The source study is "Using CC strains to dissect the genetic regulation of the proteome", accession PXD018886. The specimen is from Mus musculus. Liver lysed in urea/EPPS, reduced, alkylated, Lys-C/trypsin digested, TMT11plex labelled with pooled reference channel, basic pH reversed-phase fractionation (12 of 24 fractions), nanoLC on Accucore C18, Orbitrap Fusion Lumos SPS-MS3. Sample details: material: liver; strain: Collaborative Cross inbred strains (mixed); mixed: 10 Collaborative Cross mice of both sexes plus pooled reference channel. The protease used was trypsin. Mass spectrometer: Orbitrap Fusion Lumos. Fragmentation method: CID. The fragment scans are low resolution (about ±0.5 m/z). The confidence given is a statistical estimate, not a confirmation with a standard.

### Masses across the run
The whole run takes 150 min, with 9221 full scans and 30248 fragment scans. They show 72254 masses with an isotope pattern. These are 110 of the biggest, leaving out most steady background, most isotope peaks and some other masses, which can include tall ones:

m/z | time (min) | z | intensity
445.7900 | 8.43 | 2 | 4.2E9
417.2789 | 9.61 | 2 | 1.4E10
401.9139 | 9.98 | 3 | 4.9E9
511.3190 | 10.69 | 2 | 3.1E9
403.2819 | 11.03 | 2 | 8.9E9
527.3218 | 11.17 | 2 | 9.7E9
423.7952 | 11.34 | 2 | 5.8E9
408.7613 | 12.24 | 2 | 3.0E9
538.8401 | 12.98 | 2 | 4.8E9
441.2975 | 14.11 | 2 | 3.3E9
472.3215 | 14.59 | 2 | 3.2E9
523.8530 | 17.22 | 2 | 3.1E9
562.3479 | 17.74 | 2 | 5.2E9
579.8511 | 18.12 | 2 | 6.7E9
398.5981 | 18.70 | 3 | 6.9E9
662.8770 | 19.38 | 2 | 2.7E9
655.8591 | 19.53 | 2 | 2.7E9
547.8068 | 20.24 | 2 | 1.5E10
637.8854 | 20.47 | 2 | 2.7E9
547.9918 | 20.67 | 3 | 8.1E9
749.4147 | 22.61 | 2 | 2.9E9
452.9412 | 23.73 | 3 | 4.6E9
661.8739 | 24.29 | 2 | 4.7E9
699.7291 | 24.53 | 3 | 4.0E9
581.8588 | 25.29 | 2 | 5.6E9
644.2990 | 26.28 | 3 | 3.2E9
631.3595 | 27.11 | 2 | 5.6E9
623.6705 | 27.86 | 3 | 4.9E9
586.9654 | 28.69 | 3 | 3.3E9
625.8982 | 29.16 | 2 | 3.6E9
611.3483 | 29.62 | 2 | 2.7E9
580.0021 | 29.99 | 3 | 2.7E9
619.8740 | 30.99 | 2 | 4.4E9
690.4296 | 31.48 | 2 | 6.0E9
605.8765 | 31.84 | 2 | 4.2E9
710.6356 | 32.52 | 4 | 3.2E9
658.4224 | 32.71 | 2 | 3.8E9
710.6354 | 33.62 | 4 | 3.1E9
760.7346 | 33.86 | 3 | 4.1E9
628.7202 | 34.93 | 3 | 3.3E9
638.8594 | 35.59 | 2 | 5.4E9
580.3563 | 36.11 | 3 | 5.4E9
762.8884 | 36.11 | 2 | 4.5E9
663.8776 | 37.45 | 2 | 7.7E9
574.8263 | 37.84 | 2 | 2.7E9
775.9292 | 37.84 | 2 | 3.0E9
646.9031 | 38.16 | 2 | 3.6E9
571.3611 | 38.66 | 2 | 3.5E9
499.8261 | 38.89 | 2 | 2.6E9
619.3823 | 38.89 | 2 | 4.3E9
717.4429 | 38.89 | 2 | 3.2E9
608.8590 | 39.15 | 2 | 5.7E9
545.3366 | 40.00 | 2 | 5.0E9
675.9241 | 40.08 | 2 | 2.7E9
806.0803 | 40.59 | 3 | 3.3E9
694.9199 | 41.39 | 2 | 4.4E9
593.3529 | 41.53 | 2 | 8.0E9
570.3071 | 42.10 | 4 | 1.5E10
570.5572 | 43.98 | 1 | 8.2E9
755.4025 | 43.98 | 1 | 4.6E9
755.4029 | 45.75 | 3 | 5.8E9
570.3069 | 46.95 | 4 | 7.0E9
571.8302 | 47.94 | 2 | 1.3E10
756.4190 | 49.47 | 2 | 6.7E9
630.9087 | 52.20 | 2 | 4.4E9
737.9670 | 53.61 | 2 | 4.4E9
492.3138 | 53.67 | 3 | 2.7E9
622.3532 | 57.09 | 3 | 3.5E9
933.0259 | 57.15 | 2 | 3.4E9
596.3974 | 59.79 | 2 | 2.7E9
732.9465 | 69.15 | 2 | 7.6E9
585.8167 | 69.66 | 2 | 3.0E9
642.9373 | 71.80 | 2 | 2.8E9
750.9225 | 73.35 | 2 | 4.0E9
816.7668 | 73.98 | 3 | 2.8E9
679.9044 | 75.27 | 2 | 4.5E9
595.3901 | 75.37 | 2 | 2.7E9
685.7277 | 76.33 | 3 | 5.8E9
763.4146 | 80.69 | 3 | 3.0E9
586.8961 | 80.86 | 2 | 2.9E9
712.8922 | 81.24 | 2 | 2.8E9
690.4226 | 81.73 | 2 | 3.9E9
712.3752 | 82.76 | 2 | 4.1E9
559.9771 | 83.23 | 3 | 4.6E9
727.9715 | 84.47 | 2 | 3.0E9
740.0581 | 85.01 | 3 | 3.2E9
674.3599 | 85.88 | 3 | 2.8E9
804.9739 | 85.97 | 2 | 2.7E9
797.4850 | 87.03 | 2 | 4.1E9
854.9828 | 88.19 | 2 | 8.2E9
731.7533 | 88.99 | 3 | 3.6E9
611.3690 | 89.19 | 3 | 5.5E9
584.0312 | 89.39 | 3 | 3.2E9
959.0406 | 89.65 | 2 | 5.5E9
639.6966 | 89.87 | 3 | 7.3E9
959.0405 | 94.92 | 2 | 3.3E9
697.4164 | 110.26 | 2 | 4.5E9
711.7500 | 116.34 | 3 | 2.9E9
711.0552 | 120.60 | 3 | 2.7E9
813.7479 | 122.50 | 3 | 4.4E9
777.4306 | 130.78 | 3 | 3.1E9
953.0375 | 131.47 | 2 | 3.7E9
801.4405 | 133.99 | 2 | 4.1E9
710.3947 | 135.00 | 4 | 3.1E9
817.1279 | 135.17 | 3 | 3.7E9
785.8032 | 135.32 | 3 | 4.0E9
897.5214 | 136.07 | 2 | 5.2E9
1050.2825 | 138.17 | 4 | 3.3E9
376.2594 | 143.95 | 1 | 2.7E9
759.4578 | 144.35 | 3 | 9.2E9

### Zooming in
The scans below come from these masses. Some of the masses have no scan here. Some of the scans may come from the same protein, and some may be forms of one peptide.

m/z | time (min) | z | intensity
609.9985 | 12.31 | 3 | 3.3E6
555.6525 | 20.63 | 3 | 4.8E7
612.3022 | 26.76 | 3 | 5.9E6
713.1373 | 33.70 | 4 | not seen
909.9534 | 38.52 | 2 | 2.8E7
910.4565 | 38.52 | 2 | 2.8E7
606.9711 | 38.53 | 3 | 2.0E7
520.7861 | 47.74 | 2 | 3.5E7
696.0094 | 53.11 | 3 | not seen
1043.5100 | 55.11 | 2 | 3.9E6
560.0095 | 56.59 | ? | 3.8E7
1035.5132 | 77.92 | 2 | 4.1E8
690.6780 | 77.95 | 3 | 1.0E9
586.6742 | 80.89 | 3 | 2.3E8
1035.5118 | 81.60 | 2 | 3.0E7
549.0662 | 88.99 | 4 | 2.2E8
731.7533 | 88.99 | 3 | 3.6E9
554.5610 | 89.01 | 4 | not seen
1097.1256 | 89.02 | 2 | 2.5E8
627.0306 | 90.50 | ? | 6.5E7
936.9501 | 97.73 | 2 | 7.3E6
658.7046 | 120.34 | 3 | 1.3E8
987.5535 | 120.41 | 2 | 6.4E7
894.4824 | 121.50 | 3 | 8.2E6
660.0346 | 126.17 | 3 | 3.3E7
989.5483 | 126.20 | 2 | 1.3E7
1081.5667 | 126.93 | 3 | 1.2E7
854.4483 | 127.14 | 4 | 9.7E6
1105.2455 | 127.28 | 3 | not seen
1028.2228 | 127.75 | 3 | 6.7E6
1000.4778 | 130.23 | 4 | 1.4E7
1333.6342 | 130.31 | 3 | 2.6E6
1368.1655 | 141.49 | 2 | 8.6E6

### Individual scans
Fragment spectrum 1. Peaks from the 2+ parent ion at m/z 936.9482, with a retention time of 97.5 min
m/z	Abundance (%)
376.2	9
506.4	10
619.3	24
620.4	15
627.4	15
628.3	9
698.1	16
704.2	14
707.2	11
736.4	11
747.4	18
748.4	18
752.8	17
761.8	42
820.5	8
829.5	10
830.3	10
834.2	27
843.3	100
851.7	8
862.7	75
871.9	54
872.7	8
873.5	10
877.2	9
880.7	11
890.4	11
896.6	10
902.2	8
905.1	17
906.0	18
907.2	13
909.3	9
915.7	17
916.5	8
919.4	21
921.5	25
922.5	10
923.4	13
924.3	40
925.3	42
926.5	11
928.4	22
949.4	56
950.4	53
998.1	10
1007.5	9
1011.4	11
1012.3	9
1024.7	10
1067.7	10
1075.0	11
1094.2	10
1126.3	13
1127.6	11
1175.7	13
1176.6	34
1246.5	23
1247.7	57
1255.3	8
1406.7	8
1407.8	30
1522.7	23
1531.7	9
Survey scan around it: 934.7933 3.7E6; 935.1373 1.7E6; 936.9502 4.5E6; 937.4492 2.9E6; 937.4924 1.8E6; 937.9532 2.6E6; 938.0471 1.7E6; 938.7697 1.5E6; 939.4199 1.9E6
Putative peptide: (tmt)-LYLQDSPEAC(cam)DYGL - 0.99
Protein: Glutathione S-transferase omega-1 (Gsto1, O09131)
Interpreted peaks:
506.4 b2
619.3 b3
627.4 y5
698.1 y6
747.4 b4
921.5 a6
924.3 y8
949.4 b6
1011.4 y9
1012.3 y9 13C
1126.3 y10
1175.7 b8
1246.5 b9
1406.7 b10

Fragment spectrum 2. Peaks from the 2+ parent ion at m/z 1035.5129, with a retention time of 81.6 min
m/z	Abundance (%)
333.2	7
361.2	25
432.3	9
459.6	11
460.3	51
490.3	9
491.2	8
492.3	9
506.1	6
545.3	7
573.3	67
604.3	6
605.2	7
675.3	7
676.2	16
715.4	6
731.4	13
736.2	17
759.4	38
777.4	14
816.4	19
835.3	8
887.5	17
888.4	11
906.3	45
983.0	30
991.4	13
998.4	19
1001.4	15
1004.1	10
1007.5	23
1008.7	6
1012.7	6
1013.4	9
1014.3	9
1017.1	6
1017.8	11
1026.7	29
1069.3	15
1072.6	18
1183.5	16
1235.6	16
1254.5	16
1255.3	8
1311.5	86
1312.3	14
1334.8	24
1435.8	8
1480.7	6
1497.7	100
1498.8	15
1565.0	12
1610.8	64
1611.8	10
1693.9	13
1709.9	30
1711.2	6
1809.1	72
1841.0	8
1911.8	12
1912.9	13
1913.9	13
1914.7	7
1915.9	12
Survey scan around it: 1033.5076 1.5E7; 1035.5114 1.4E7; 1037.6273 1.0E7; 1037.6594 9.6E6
Putative peptide: (tmt)-MVIWGANAYVTEEDSR - 0.99
Protein: Serine hydrolase BPHL (Bphl, Q8R164)
Interpreted peaks:
333.2 a1
361.2 b1
432.3 a2
460.3 b2
506.1 y4
545.3 a3
573.3 b3
731.4 a4
736.2 y6
759.4 b4
816.4 b5
835.3 y7
887.5 b6
888.4 b6 13C
998.4 y8
1001.4 b7
1026.7 precursor-H2O 2+
1069.3 y9
1072.6 b8
1183.5 y10
1235.6 b9
1254.5 y11
1255.3 y11 13C
1311.5 y12
1334.8 b10
1435.8 b11
1480.7 y13-NH3
1497.7 y13
1498.8 y13 13C
1610.8 y14
1611.8 y14 13C
1693.9 b13
1709.9 y15

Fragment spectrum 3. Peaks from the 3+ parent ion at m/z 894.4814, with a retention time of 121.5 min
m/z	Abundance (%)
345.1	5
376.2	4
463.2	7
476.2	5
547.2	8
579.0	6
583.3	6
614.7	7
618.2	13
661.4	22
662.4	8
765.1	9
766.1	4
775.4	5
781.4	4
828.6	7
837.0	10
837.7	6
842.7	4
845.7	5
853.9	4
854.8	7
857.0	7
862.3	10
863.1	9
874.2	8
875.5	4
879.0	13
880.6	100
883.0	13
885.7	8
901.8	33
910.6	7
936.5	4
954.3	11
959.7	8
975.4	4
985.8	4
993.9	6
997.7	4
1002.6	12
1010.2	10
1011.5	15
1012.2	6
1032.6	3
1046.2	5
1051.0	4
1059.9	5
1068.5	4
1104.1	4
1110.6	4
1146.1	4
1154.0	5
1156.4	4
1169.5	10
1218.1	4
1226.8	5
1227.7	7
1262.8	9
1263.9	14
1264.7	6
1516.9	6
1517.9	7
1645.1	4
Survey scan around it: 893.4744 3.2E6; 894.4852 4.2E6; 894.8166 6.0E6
Putative peptide: (tmt)-DMAAFN(deam)ERPIIFALSNPTSK(tmt) - 0.98
Protein: NADP-dependent malic enzyme (Me1, P06801)
Interpreted peaks:
345.1 b1
376.2 y1
463.2 y2
476.2 b2
547.2 b3
583.3 b8 2+
618.2 b4
661.4 y4
662.4 y4 13C
765.1 b5
766.1 b5 13C
775.4 y5
837.0 y13 2+
853.9 b13 2+
862.3 y6 or b6-H2O
880.6 b6
901.8 y14 2+
910.6 b14 2+
954.3 b15 2+
975.4 y7
1011.5 b16 2+
1032.6 y16 2+
1169.5 y19 2+
1516.9 y12

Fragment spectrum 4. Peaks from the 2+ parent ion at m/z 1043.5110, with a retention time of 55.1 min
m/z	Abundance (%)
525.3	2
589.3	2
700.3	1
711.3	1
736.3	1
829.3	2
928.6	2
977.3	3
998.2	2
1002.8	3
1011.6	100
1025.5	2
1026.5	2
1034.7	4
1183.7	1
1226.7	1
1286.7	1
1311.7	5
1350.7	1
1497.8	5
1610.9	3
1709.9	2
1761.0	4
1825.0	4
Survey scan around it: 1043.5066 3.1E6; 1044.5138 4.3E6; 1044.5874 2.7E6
Relative to scan 2, this peptide measures about 16.00 Da heavier. The peaks in common include that scan's y6, y12, y13 and y14. Shifted by that mass: that scan's b10 to 1350.7.
Putative peptide: (tmt)-M(ox)VIWGANAYVTEEDSR - 0.90
Protein: Serine hydrolase BPHL (Bphl, Q8R164)
Interpreted peaks:
736.3 y6
1034.7 precursor-H2O 2+
1311.7 y12
1350.7 b10
1497.8 y13
1610.9 y14
1825.0 b14

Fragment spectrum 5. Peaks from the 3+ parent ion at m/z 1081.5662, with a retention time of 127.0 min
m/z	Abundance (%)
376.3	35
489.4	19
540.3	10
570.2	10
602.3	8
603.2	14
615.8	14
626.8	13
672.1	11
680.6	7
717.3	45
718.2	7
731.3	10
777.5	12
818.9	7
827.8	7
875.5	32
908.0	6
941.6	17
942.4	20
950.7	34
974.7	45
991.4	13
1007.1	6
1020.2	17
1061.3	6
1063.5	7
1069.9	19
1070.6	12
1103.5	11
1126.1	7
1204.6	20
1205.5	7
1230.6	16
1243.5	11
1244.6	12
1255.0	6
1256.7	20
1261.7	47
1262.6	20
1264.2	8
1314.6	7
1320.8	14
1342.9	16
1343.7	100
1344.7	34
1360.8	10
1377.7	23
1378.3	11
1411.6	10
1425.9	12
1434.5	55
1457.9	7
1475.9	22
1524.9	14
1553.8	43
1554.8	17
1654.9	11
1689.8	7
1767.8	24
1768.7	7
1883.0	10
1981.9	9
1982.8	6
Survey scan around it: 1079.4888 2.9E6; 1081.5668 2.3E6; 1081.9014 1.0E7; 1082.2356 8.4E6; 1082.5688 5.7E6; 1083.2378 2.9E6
Putative peptide: (tmt)-C(cam)GGVNPQQC(cam)LPITLDVGTENEELLK(tmt) - 0.99
Protein: NADP-dependent malic enzyme (Me1, P06801)
Interpreted peaks:
376.3 y1
489.4 y2
603.2 b4
615.8 b9 2+
717.3 b5
718.2 b5 13C
777.5 b12 2+
818.9 b13-H2O 2+
827.8 b13 2+
875.5 b14-H2O 2+
941.6 y15-H2O 2+
942.4 b7
950.7 y15 2+
974.7 y6
991.4 b16 2+
1007.1 y16 2+
1020.2 b17 2+
1070.6 b8 or b18 2+
1126.1 b19-H2O 2+
1204.6 y8
1205.5 y8 13C
1230.6 b9
1244.6 y9-NH3
1256.7 b21 2+
1261.7 y9
1262.6 y9 13C
1264.2 y20 2+
1320.8 y21 2+
1343.7 b10
1344.7 b10 13C
1360.8 y10
1377.7 b23 2+
1434.5 b24 2+
1457.9 y11-H2O
1475.9 y11
1553.8 b12
1554.8 b12 13C
1654.9 b13
1689.8 y13
1767.8 b14
1768.7 b14 13C
1883.0 b15 or y15-NH3
1981.9 b16
1982.8 b16 13C

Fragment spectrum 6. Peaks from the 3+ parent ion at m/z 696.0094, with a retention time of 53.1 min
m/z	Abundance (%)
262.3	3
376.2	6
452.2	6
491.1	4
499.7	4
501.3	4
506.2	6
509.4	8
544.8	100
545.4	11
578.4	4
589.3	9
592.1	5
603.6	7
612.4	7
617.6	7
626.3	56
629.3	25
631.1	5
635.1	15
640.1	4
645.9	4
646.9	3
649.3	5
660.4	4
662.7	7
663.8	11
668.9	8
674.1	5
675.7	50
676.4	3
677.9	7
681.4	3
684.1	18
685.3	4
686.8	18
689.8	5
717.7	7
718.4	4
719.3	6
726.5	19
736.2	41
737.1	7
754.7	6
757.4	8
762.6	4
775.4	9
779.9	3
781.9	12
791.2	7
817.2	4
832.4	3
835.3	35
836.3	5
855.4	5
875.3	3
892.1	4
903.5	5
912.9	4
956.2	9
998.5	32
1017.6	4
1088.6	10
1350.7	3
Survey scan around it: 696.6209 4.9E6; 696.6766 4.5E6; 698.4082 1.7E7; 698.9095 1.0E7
Compared with scan 2, this peptide measures about 16.00 Da heavier. Shared peaks include scan 2's y4, y6, y7 and y8. Moved by the same mass: scan 2's b3 to 589.3, b4 to 775.4, b5 to 832.4, b6 to 903.5, b7 to 1017.6.
Putative peptide: (tmt)-M(ox)VIWGANAYVTEEDSR - 0.99
Protein: Serine hydrolase BPHL (Bphl, Q8R164)
Interpreted peaks:
499.7 y8 2+
506.2 y4
509.4 b7 2+
544.8 b8 2+
589.3 b3
626.3 b9 2+
635.1 y5
675.7 b10 2+
726.5 b11 2+
736.2 y6
737.1 y6 13C
757.4 b4-H2O
775.4 b4
781.9 b12-H2O 2+
832.4 b5
835.3 y7
836.3 y7 13C
903.5 b6
912.9 b14 2+
956.2 b15 2+
998.5 y8
1017.6 b7
1088.6 b8
1350.7 b10

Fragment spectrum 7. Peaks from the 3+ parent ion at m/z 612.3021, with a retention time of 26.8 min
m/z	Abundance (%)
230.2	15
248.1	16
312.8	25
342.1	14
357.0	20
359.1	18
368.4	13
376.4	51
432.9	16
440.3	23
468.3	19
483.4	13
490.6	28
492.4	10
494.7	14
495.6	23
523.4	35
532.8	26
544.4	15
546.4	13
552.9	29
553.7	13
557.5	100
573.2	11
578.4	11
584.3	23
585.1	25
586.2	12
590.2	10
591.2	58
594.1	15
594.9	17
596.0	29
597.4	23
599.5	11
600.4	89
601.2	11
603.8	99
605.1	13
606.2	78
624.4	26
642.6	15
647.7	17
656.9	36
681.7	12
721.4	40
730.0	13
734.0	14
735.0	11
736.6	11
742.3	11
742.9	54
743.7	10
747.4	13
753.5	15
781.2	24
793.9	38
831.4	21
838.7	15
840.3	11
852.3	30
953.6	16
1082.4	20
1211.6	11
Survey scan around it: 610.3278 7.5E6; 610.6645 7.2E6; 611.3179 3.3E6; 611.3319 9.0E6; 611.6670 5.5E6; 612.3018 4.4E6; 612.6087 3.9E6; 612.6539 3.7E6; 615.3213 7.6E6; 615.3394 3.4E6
Putative peptide: (tmt)-WDYSATEETM(ox)K(tmt) - 0.99
Protein: Lariat debranching enzyme (Dbr1, Q923B1)
Interpreted peaks:
312.8 y3 2+
376.4 y1
492.4 y6 2+
523.4 y2
532.8 b7-H2O 2+
597.4 b8-H2O 2+
624.4 y3
656.9 b9 2+
721.4 b10-H2O 2+
753.5 y4
781.2 b4
852.3 b5
953.6 b6
1082.4 b7
1211.6 b8

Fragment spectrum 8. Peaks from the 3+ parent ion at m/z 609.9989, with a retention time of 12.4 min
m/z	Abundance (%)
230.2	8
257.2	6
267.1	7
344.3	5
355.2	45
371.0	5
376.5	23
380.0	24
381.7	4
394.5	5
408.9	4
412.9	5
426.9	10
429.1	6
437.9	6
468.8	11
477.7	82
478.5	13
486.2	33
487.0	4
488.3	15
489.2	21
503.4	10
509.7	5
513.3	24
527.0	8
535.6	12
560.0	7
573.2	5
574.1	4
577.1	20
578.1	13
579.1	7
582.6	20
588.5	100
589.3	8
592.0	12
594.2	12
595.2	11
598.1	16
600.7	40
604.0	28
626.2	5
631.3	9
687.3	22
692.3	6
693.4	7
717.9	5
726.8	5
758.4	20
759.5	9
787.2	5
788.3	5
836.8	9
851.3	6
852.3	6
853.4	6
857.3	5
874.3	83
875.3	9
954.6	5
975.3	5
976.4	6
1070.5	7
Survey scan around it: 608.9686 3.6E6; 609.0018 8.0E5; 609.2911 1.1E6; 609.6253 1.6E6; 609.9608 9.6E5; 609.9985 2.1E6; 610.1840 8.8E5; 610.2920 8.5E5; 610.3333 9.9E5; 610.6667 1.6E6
Putative peptide: (tmt)-AAMQQDPVASSHK(tmt) - 0.99
Protein: Glutathione S-transferase omega-1 (Gsto1, O09131)
Interpreted peaks:
257.2 y2 2+
376.5 y1
380.0 y5 2+
437.9 b6 2+
468.8 y7-H2O 2+
477.7 y7 2+
486.2 b7 2+
503.4 b3
513.3 y2
535.6 y8 2+ or b8 2+
604.0 precursor-H2O 3+
631.3 b4
687.3 y4
726.8 b12 2+
758.4 y5
874.3 b6
875.3 b6 13C
954.6 y7
1070.5 b8

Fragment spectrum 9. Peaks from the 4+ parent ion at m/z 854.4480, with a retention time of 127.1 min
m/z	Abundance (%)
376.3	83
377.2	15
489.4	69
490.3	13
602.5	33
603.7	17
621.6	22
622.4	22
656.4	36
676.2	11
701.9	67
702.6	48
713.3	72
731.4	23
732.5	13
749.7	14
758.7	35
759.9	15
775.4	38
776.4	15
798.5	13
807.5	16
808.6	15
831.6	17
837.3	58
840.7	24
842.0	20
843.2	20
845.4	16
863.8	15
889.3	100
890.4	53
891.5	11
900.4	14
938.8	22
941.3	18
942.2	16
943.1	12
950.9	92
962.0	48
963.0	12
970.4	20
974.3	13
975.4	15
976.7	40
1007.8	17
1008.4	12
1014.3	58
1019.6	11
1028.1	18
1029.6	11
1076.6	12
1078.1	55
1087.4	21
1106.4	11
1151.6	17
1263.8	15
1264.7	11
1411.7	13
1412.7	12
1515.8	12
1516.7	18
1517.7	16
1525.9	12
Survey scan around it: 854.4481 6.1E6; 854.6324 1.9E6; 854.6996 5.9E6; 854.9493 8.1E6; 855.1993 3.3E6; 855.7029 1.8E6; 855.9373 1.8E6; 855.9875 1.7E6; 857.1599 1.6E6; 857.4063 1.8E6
Against scan 5, the neutral mass is about 172.09 Da heavier. Recurring here: scan 5's y1, y2, y15 2+ and y20 2+. Shifted by that mass, divided by the ion's charge: scan 5's b4 to 775.4 (b6 here), b5 to 889.3 (b7 here), b9 2+ to 701.9 (b11 2+ here), b10 to 1515.8 (b12 here), b12 2+ to 863.8 (b14 2+ here).
Putative peptide: (tmt)-TAC(cam)GGVNPQQC(cam)LPITLDVGTENEELLK(tmt) - 0.90
Protein: NADP-dependent malic enzyme (Me1, P06801)
Interpreted peaks:
376.3 y1
377.2 y1 13C
489.4 y2
490.3 y2 13C
602.5 y3
676.2 b5
701.9 b11 2+
731.4 y4
732.5 y4 13C
775.4 b6
776.4 b6 13C
845.4 y13 2+
863.8 b14 2+
889.3 b7
890.4 b7 13C
950.9 y15 2+
970.4 b16 2+
1028.1 b17 2+
1087.4 y17 2+
1151.6 y18 2+
1263.8 y20 2+
1515.8 b12

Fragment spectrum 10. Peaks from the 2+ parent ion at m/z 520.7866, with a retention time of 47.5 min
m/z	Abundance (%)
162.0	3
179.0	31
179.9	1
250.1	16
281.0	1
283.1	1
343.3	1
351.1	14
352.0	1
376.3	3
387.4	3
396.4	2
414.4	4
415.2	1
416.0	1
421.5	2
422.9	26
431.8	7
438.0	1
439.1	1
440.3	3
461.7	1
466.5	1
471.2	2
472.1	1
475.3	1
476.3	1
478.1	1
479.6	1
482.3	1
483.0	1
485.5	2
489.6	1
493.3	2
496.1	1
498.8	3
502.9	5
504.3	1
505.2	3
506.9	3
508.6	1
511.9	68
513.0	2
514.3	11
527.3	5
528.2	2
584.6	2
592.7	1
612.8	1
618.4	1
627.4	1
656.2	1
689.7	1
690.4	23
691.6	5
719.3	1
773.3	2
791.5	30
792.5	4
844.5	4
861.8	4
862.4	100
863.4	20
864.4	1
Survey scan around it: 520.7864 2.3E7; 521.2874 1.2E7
Putative peptide: (tmt)-LALYTAC(cam) - 0.99
Protein: NADP-dependent malic enzyme (Me1, P06801) (or a close relative)
Interpreted peaks:
162.0 y1-NH3
179.0 y1
250.1 y2
351.1 y3
352.0 y3 13C
396.4 b2-H2O
414.4 b2
415.2 b2 13C
511.9 precursor-H2O 2+
514.3 y4
527.3 b3
528.2 b3 13C
690.4 b4
691.6 b4 13C
791.5 b5
792.5 b5 13C
844.5 b6-H2O
862.4 b6
863.4 b6 13C

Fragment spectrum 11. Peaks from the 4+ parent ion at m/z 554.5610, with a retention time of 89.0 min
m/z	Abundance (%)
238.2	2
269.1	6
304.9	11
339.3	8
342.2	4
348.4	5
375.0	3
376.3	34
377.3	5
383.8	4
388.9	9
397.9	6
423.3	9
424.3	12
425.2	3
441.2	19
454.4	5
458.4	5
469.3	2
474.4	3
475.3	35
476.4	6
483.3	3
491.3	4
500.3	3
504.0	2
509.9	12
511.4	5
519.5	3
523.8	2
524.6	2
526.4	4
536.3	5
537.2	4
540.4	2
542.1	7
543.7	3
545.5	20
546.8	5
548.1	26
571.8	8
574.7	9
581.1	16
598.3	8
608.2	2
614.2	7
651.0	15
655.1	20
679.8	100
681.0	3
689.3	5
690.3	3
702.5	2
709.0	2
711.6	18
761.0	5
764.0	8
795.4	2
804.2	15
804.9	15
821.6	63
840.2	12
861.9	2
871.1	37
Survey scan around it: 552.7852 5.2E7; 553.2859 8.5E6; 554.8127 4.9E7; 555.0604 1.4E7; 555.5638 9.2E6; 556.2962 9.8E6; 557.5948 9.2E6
Putative peptide: (tmt)-GHIASVLNAWPEDVVK(tmt) with a sodium ion in place of a proton (+21.982 Da) (unlocalised) - 0.90
Protein: NADP-dependent malic enzyme (Me1, P06801)
Interpreted peaks:
304.9 b4 2+
376.3 y1
377.3 y1 13C
424.3 b2
425.2 b2 13C
475.3 y2
476.4 y2 13C
511.4 b8 2+
655.1 y9 2+
711.6 y10 2+
761.0 y11 2+
764.0 b12 2+
804.2 y12 2+
821.6 b13 2+
840.2 y13 2+
871.1 b14 2+

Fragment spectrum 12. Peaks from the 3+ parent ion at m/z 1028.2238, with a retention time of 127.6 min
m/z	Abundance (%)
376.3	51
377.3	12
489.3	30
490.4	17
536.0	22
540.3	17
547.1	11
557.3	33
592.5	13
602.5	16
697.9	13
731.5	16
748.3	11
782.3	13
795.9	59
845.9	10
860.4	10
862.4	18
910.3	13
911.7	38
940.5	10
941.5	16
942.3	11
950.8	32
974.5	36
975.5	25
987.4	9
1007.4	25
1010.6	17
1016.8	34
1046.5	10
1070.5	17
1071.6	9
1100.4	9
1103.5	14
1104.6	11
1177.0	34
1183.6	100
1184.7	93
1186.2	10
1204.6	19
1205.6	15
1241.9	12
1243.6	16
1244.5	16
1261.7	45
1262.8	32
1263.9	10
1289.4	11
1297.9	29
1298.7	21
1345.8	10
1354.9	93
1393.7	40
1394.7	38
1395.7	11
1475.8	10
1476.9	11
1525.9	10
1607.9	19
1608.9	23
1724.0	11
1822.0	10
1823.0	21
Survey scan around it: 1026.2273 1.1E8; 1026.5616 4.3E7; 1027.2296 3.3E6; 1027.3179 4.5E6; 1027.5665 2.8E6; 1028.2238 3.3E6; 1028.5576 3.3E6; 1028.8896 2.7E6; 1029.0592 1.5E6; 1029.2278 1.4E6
Compared with scan 5, the neutral mass is about 160.03 Da lighter. The peaks in common include that scan's y1, y2, y6, y8, y9, y11, y15 2+ and y16 2+. Shifted by that mass, divided by the ion's charge: that scan's b5 to 557.3 (b4 here), b7 to 782.3 (b6 here), b9 to 1070.5 (b8 here), b9 2+ to 536.0 (b8 2+ here), b10 to 1183.6 (b9 here).
Putative peptide: (tmt)-GGVNPQQC(cam)LPITLDVGTENEELLK(tmt) - 0.99
Protein: NADP-dependent malic enzyme (Me1, P06801)
Interpreted peaks:
376.3 y1
377.3 y1 13C
489.3 y2
536.0 b8 2+
540.3 b4-NH3
557.3 b4
592.5 b9 2+
602.5 y3
731.5 y4
748.3 b12 2+
782.3 b6
845.9 y13 2+
860.4 y5
862.4 b14 2+
911.7 b15 2+
941.5 y15-H2O 2+
950.8 y15 2+
974.5 y6
975.5 y6 13C
1007.4 y16 2+
1070.5 b8
1071.6 b8 13C
1177.0 b20 2+
1183.6 b9
1184.7 b9 13C
1204.6 y8
1205.6 y8 13C
1243.6 y9-H2O
1261.7 y9
1262.8 y9 13C
1297.9 b22 2+
1393.7 b11
1394.7 b11 13C
1475.8 y11
1607.9 b13
1608.9 b13 13C
1822.0 b15

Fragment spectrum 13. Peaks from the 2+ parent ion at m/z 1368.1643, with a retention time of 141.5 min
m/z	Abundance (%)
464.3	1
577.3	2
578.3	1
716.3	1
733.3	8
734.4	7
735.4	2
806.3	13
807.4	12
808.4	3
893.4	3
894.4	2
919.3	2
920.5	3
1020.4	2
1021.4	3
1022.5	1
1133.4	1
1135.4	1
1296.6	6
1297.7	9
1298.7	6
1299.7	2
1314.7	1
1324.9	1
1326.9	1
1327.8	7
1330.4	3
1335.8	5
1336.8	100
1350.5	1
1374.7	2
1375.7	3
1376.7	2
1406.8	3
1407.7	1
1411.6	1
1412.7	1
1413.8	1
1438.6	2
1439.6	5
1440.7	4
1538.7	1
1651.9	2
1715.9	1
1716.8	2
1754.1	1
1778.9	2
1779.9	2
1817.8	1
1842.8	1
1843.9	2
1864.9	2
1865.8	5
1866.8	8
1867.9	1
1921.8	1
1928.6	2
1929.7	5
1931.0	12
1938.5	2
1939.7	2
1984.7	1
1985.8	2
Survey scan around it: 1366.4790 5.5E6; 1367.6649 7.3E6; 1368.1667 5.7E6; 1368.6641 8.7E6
Putative peptide: (tmt)-SFLGGDSPSM(ox)VDYLTWPWFQR isolated at M+1 - 0.90
Protein: Glutathione S-transferase omega-1 (Gsto1, O09131)
Interpreted peaks:
733.3 y5
806.3 b6
893.4 b7
894.4 b7 13C
919.3 y6
1296.6 y9

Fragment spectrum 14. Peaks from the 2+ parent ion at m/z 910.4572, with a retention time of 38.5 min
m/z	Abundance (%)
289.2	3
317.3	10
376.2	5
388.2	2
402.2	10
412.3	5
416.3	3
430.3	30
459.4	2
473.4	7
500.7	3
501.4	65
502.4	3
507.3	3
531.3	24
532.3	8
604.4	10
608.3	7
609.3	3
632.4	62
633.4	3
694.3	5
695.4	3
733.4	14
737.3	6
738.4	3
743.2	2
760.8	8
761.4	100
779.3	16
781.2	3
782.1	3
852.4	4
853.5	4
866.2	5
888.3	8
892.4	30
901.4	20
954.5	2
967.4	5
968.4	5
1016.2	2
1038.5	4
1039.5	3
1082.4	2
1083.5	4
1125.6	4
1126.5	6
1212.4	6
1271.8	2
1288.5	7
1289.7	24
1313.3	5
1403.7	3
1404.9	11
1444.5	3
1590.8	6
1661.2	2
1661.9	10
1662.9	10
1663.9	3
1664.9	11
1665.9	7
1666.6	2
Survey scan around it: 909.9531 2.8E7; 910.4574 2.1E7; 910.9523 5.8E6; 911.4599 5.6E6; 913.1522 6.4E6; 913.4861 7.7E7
Putative peptide: (tmt)-WDYSATEETMK(tmt) isolated at M+1 - 0.90
Protein: Lariat debranching enzyme (Dbr1, Q923B1)
Interpreted peaks:
376.2 y1
388.2 a1
416.3 b1
507.3 y2
531.3 b2
532.3 b2 13C
608.3 y3
609.3 y3 13C
694.3 b3
695.4 b3 13C
737.3 y4
738.4 y4 13C
781.2 b4
852.4 b5
967.4 y6
1038.5 y7
1039.5 y7 13C
1082.4 b7
1125.6 y8
1288.5 y9
1403.7 y10

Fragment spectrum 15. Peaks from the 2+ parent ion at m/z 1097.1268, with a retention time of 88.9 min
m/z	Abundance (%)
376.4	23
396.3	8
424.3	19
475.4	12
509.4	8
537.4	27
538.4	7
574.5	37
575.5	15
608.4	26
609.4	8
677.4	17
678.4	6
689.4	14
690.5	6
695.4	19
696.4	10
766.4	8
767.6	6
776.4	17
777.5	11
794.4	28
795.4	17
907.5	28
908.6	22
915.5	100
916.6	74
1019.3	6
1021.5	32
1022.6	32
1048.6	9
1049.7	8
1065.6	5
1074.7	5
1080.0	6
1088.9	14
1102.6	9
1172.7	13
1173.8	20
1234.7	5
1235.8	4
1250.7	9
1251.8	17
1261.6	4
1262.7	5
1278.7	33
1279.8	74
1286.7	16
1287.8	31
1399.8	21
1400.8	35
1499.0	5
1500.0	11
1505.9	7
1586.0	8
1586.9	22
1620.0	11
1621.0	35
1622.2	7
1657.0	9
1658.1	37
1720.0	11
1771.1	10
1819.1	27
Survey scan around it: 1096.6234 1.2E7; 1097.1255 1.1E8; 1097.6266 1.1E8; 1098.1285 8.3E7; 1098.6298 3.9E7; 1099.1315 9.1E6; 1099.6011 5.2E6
Relative to scan 11, the neutral mass is about 21.98 Da lighter. Shared peaks include scan 11's b2, y1 and y2.
Putative peptide: (tmt)-GHIASVLNAWPEDVVK(tmt) - 0.99
Protein: NADP-dependent malic enzyme (Me1, P06801)
Interpreted peaks:
376.4 y1
396.3 a2
424.3 b2
475.4 y2
509.4 a3
537.4 b3
538.4 b3 13C
574.5 y3
575.5 y3 13C
608.4 b4
609.4 b4 13C
677.4 b5-H2O
678.4 b5-H2O 13C
689.4 y4
690.5 y4 13C
695.4 b5
696.4 b5 13C
766.4 a6
776.4 b6-H2O
777.5 b6-H2O 13C
794.4 b6
795.4 b6 13C
907.5 b7
915.5 y6
916.6 y6 13C
1021.5 b8
1074.7 b9-H2O
1088.9 precursor-NH3 2+
1172.7 y8
1250.7 a10
1261.6 b10-NH3
1278.7 b10
1286.7 y9
1399.8 y10
1499.0 y11
1586.0 y12
1620.0 b13
1657.0 y13

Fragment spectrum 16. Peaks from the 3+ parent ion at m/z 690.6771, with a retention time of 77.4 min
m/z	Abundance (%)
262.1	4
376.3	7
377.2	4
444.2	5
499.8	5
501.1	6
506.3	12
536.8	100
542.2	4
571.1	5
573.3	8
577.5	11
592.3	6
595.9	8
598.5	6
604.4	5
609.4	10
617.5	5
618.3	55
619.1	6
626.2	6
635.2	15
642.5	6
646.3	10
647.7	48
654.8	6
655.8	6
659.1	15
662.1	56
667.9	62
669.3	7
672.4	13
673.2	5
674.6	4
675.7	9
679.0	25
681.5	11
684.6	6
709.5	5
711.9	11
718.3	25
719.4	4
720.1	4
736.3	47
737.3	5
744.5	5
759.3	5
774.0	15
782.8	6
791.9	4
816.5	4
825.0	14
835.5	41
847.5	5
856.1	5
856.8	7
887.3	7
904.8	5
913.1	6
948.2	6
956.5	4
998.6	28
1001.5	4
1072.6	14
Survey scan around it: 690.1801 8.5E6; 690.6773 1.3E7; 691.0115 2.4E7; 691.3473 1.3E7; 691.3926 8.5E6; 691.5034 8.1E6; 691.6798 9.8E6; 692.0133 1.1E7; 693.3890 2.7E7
Same neutral mass as scan 2, at another charge, but 4 min earlier. Shared peaks include that scan's b3, b5, b7, b8, y4, y6, y7 and y8.
Putative peptide: (tmt)-MVIWGANAYVTEEDSR - 0.99
Protein: Serine hydrolase BPHL (Bphl, Q8R164)
Interpreted peaks:
262.1 y2
499.8 y8 2+
506.3 y4
536.8 b8 2+
573.3 b3
592.3 y10 2+
609.4 b9-H2O 2+
618.3 b9 2+
635.2 y5
667.9 b10 2+
718.3 b11 2+ or y6-H2O
736.3 y6
737.3 y6 13C
774.0 b12-H2O 2+
816.5 b5
835.5 y7
998.6 y8
1001.5 b7
1072.6 b8

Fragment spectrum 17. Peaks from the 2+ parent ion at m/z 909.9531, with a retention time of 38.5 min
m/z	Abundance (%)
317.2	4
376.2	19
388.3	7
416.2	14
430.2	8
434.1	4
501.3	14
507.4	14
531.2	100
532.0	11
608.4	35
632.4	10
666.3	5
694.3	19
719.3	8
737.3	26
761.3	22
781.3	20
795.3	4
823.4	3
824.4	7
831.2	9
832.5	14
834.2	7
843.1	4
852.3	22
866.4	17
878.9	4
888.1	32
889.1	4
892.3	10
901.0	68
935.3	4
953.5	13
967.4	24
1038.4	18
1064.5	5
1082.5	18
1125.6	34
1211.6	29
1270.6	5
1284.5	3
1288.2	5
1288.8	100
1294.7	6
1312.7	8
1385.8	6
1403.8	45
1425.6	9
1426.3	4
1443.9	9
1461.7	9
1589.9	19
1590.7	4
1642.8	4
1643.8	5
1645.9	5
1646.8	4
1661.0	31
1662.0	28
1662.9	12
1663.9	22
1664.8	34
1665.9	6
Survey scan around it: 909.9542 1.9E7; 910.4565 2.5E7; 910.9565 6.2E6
Relative to scan 7, this peptide measures about 15.99 Da lighter. Shared peaks include scan 7's b4, b5, b6, b7, b8 and y1. Shifted by that mass: that scan's y2 to 507.4, y3 to 608.4, y4 to 737.3.
Putative peptide: (tmt)-WDYSATEETMK(tmt) - 0.99
Protein: Lariat debranching enzyme (Dbr1, Q923B1)
Interpreted peaks:
376.2 y1
388.3 a1
416.2 b1
507.4 y2
531.2 b2
608.4 y3
666.3 a3
694.3 b3
719.3 y4-H2O
737.3 y4
781.3 b4
824.4 a5
834.2 b5-H2O
852.3 b5
866.4 y5
901.0 precursor-H2O 2+
935.3 b6-H2O
953.5 b6
967.4 y6
1038.4 y7
1064.5 b7-H2O
1082.5 b7
1125.6 y8
1211.6 b8
1270.6 y9-H2O
1284.5 a9
1288.8 y9
1294.7 b9-H2O
1312.7 b9
1403.8 y10
1425.6 b10-H2O

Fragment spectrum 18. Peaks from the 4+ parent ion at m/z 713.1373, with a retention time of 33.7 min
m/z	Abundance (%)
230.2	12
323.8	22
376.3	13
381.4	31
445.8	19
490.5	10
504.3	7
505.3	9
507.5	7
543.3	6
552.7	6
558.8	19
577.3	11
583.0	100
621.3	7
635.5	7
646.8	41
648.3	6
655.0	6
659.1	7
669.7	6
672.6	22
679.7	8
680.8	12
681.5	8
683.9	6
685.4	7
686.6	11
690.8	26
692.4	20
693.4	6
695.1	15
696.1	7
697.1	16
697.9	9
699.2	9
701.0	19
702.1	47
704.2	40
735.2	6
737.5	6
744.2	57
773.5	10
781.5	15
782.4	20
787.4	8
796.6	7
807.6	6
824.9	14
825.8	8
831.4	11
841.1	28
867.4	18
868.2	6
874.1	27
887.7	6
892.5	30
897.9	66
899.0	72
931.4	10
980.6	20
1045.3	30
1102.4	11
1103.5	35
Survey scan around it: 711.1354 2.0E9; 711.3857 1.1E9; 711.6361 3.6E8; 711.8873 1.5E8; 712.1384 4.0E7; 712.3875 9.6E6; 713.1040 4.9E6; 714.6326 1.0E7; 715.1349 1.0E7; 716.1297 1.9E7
Putative peptide: (tmt)-VTLETNTDC(cam)LK(tmt)PEEDRNK(tmt) - 0.99
Protein: STE20-like serine/threonine-protein kinase (Slk, O54988)
Interpreted peaks:
323.8 y3 2+
376.3 y1
381.4 y4 2+
490.5 y2
543.3 b3
583.0 y10 3+
646.8 y3
672.6 b4
737.5 y8 2+
773.5 b5
807.6 y16 3+
867.4 b11 2+
874.1 y10 2+
887.7 b6
980.6 b13 2+
1045.3 b14 2+
1103.5 b8

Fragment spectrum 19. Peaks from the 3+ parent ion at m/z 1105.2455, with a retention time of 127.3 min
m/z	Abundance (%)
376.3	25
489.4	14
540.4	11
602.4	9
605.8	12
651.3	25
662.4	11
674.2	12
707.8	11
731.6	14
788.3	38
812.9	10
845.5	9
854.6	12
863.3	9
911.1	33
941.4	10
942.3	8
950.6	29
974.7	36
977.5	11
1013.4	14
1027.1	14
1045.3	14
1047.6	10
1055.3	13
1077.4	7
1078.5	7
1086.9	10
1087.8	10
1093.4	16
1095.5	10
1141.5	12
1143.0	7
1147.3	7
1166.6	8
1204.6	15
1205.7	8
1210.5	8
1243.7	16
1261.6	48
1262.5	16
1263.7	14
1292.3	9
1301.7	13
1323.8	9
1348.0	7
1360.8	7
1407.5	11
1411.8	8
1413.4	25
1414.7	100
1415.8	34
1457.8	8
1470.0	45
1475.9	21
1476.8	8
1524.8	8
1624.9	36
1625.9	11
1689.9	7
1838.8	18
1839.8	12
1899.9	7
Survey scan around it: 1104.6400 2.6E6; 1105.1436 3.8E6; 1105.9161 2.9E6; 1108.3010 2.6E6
Against scan 5, this peptide measures about 71.04 Da heavier. Shared peaks include scan 5's y2, y6, y8, y9, y10, y11, y13 and y15 2+. Shifted by that mass, divided by the ion's charge: that scan's b4 to 674.2 (b5 here), b5 to 788.3 (b6 here), b7 to 1013.4 (b8 here), b9 to 1301.7 (b10 here), b9 2+ to 651.3 (b10 2+ here).
Putative peptide: (tmt)-AC(cam)GGVNPQQC(cam)LPITLDVGTENEELLK(tmt) - 0.99
Protein: NADP-dependent malic enzyme (Me1, P06801)
Interpreted peaks:
376.3 y1
489.4 y2
602.4 y3
651.3 b10 2+
674.2 b5
731.6 y4
788.3 b6
812.9 b13 2+
845.5 y13 2+
854.6 b14-H2O 2+
863.3 b14 2+
911.1 b15-H2O 2+
950.6 y15 2+
974.7 y6
977.5 b16 2+
1013.4 b8
1027.1 b17 2+
1086.9 y17 2+
1141.5 b9
1143.0 y18-NH3 2+
1204.6 y8
1205.7 y8 13C
1243.7 y9-H2O
1261.6 y9
1262.5 y9 13C
1292.3 b22 2+
1301.7 b10
1360.8 y10
1413.4 b24 2+
1414.7 b11
1415.8 b11 13C
1457.8 y11-H2O
1470.0 b25 2+
1475.9 y11
1476.8 y11 13C
1624.9 b13
1625.9 b13 13C
1689.9 y13
1838.8 b15
1839.8 b15 13C
1899.9 y15

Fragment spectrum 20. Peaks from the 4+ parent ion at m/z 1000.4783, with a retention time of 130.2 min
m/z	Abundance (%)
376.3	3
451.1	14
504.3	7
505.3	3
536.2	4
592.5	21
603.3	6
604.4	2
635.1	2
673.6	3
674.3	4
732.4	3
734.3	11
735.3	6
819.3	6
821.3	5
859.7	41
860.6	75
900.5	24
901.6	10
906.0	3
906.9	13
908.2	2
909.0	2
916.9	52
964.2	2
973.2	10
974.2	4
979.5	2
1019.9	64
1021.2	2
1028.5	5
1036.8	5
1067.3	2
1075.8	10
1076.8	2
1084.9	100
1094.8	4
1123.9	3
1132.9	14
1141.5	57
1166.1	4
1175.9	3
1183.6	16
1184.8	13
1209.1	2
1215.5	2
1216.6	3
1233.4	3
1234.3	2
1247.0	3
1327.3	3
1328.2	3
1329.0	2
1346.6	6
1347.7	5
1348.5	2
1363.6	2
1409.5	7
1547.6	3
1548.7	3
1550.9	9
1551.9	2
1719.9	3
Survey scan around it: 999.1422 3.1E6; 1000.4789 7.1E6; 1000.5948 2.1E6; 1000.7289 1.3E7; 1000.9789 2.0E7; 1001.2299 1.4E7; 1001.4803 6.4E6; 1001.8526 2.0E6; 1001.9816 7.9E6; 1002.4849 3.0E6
Putative peptide: (tmt)-EEFVSSQM(ox)YSTNYDQILPDC(cam)YPWPAEVQK(tmt) - 0.99
Protein: NADP-dependent malic enzyme (Me1, P06801)
Interpreted peaks:
376.3 y1
451.1 y6 2+
504.3 y2
505.3 y2 13C
592.5 y8 2+ or b8 2+
603.3 y3
604.4 y3 13C
635.1 b3
732.4 y4
734.3 b4
735.3 b4 13C
821.3 b5
859.7 y12 2+
900.5 y6
901.6 y6 13C
916.9 y13 2+
973.2 y14 2+
1075.8 b16-H2O 2+ or b16-NH3 2+
1084.9 b16 2+
1094.8 y16 2+
1141.5 b17 2+
1175.9 y17 2+
1183.6 y8
1184.8 y8 13C
1247.0 b19 2+

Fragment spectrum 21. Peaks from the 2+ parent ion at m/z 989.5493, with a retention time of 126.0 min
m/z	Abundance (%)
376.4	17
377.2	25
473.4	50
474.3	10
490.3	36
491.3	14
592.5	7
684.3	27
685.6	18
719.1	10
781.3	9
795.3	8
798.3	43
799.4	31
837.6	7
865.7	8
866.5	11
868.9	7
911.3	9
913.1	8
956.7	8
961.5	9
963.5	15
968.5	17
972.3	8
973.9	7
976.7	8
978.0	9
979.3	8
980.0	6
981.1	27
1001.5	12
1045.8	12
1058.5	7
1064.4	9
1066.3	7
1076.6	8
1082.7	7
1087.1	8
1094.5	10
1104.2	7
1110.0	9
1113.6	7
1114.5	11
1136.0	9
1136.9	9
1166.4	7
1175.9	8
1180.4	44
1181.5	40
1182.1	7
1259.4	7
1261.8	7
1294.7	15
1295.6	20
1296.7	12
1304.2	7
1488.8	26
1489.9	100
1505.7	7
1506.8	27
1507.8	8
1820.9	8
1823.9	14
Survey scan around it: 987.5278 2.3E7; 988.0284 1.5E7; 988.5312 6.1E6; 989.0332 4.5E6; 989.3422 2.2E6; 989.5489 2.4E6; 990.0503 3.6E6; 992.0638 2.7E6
Putative peptide: (tmt)-FLPMFLSDNPNPK(tmt) - 0.99
Protein: NPC intracellular cholesterol transporter 1 (Npc1, O35604)
Interpreted peaks:
376.4 y1
377.2 b1
473.4 y2
474.3 y2 13C
490.3 b2
491.3 b2 13C
684.3 y4
798.3 y5
837.6 a5
865.7 b5
1113.6 y8
1180.4 b8
1181.5 b8 13C
1294.7 b9
1488.8 y11
1505.7 b11

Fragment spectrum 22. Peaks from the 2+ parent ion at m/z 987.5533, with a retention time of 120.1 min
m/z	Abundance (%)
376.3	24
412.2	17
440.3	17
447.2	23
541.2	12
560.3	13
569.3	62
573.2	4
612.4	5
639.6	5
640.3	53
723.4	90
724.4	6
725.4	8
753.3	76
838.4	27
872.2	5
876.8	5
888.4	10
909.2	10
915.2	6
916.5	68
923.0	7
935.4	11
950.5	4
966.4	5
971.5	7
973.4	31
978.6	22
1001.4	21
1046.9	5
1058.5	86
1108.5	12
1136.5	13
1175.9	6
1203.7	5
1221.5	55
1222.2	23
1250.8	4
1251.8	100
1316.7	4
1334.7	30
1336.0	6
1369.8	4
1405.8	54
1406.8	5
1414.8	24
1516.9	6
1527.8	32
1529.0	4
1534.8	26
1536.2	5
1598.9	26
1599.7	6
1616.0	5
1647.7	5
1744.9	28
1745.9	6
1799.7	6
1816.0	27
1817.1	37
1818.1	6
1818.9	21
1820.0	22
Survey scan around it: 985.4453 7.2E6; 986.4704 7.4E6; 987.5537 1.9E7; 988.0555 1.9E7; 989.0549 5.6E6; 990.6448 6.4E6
Putative peptide: (tmt)-PLEALYGYDYLAK(tmt) - 0.99
Protein: Serine hydrolase BPHL (Bphl, Q8R164)
Interpreted peaks:
376.3 y1
412.2 a2
440.3 b2
447.2 y2
541.2 a3
560.3 y3
569.3 b3
612.4 a4
640.3 b4
723.4 y4
724.4 y4 13C
725.4 a5
753.3 b5
838.4 y5
888.4 a6
916.5 b6
973.4 b7
978.6 precursor-H2O 2+
1001.4 y6
1058.5 y7
1136.5 b8
1203.7 y8-H2O
1221.5 y8
1251.8 b9
1316.7 y9-H2O
1334.7 y9
1405.8 y10
1406.8 y10 13C
1414.8 b10
1516.9 y11-H2O
1527.8 b11
1534.8 y11
1598.9 b12
1599.7 b12 13C
1647.7 y12

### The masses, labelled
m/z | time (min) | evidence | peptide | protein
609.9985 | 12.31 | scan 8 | (tmt)-AAMQQDPVASSHK(tmt) | Gsto1
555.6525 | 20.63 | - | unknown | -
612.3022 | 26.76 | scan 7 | (tmt)-WDYSATEETM(ox)K(tmt) | Dbr1
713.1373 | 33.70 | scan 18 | (tmt)-VTLETNTDC(cam)LK(tmt)PEEDRNK(tmt) | Slk
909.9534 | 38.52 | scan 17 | (tmt)-WDYSATEETMK(tmt) | Dbr1
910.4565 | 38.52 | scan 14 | (tmt)-WDYSATEETMK(tmt) isolated at M+1 | Dbr1
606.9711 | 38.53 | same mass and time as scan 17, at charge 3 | (tmt)-WDYSATEETMK(tmt) | Dbr1
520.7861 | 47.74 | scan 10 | (tmt)-LALYTAC(cam) | Me1 (or a close relative)
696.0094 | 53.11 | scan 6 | (tmt)-M(ox)VIWGANAYVTEEDSR | Bphl
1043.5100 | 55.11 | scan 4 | (tmt)-M(ox)VIWGANAYVTEEDSR | Bphl
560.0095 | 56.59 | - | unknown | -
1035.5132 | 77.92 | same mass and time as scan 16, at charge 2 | (tmt)-MVIWGANAYVTEEDSR | Bphl
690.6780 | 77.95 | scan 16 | (tmt)-MVIWGANAYVTEEDSR | Bphl
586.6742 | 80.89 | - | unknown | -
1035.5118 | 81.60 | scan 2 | (tmt)-MVIWGANAYVTEEDSR | Bphl
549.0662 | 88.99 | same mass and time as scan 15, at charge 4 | (tmt)-GHIASVLNAWPEDVVK(tmt) | Me1
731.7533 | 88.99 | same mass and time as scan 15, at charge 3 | (tmt)-GHIASVLNAWPEDVVK(tmt) | Me1
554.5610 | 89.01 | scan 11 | (tmt)-GHIASVLNAWPEDVVK(tmt) with a sodium ion in place of a proton (+21.982 Da); the site is not settled | Me1
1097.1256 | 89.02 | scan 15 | (tmt)-GHIASVLNAWPEDVVK(tmt) | Me1
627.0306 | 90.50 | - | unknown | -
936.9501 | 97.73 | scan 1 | (tmt)-LYLQDSPEAC(cam)DYGL | Gsto1
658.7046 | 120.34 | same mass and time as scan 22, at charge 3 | (tmt)-PLEALYGYDYLAK(tmt) | Bphl
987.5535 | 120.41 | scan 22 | (tmt)-PLEALYGYDYLAK(tmt) | Bphl
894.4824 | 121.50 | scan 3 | (tmt)-DMAAFN(deam)ERPIIFALSNPTSK(tmt) | Me1
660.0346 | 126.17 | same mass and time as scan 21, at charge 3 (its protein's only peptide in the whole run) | (tmt)-FLPMFLSDNPNPK(tmt) | Npc1 (rests on one peptide)
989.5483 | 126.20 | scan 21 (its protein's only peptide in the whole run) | (tmt)-FLPMFLSDNPNPK(tmt) | Npc1 (rests on one peptide)
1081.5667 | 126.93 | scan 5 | (tmt)-C(cam)GGVNPQQC(cam)LPITLDVGTENEELLK(tmt) | Me1
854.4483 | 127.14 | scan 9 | (tmt)-TAC(cam)GGVNPQQC(cam)LPITLDVGTENEELLK(tmt) | Me1
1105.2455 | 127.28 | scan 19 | (tmt)-AC(cam)GGVNPQQC(cam)LPITLDVGTENEELLK(tmt) | Me1
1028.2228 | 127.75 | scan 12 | (tmt)-GGVNPQQC(cam)LPITLDVGTENEELLK(tmt) | Me1
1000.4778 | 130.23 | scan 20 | (tmt)-EEFVSSQM(ox)YSTNYDQILPDC(cam)YPWPAEVQK(tmt) | Me1
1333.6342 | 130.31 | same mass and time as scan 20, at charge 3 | (tmt)-EEFVSSQM(ox)YSTNYDQILPDC(cam)YPWPAEVQK(tmt) | Me1
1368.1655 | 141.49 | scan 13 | (tmt)-SFLGGDSPSM(ox)VDYLTWPWFQR isolated at M+1 | Gsto1

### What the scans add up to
- Scans 1, 8 and 13: 3 peptides of Glutathione S-transferase omega-1 (Gsto1, O09131). These scans cover residues 162-182, 203-215 and 227-240 of its 240 residues.
- Scans 2, 4, 6, 16 and 22: 2 peptides of Serine hydrolase BPHL (Bphl, Q8R164). These scans cover residues 159-174 and 192-204 of its 291 residues.
- Scans 3, 5, 9, 10, 11, 12, 15, 19 and 20: 8 peptides of NADP-dependent malic enzyme (Me1, P06801). These scans cover residues 131-146, 174-204, 393-412 and 537-565 of its 572 residues. 1 of the peptides could also come from a close relative.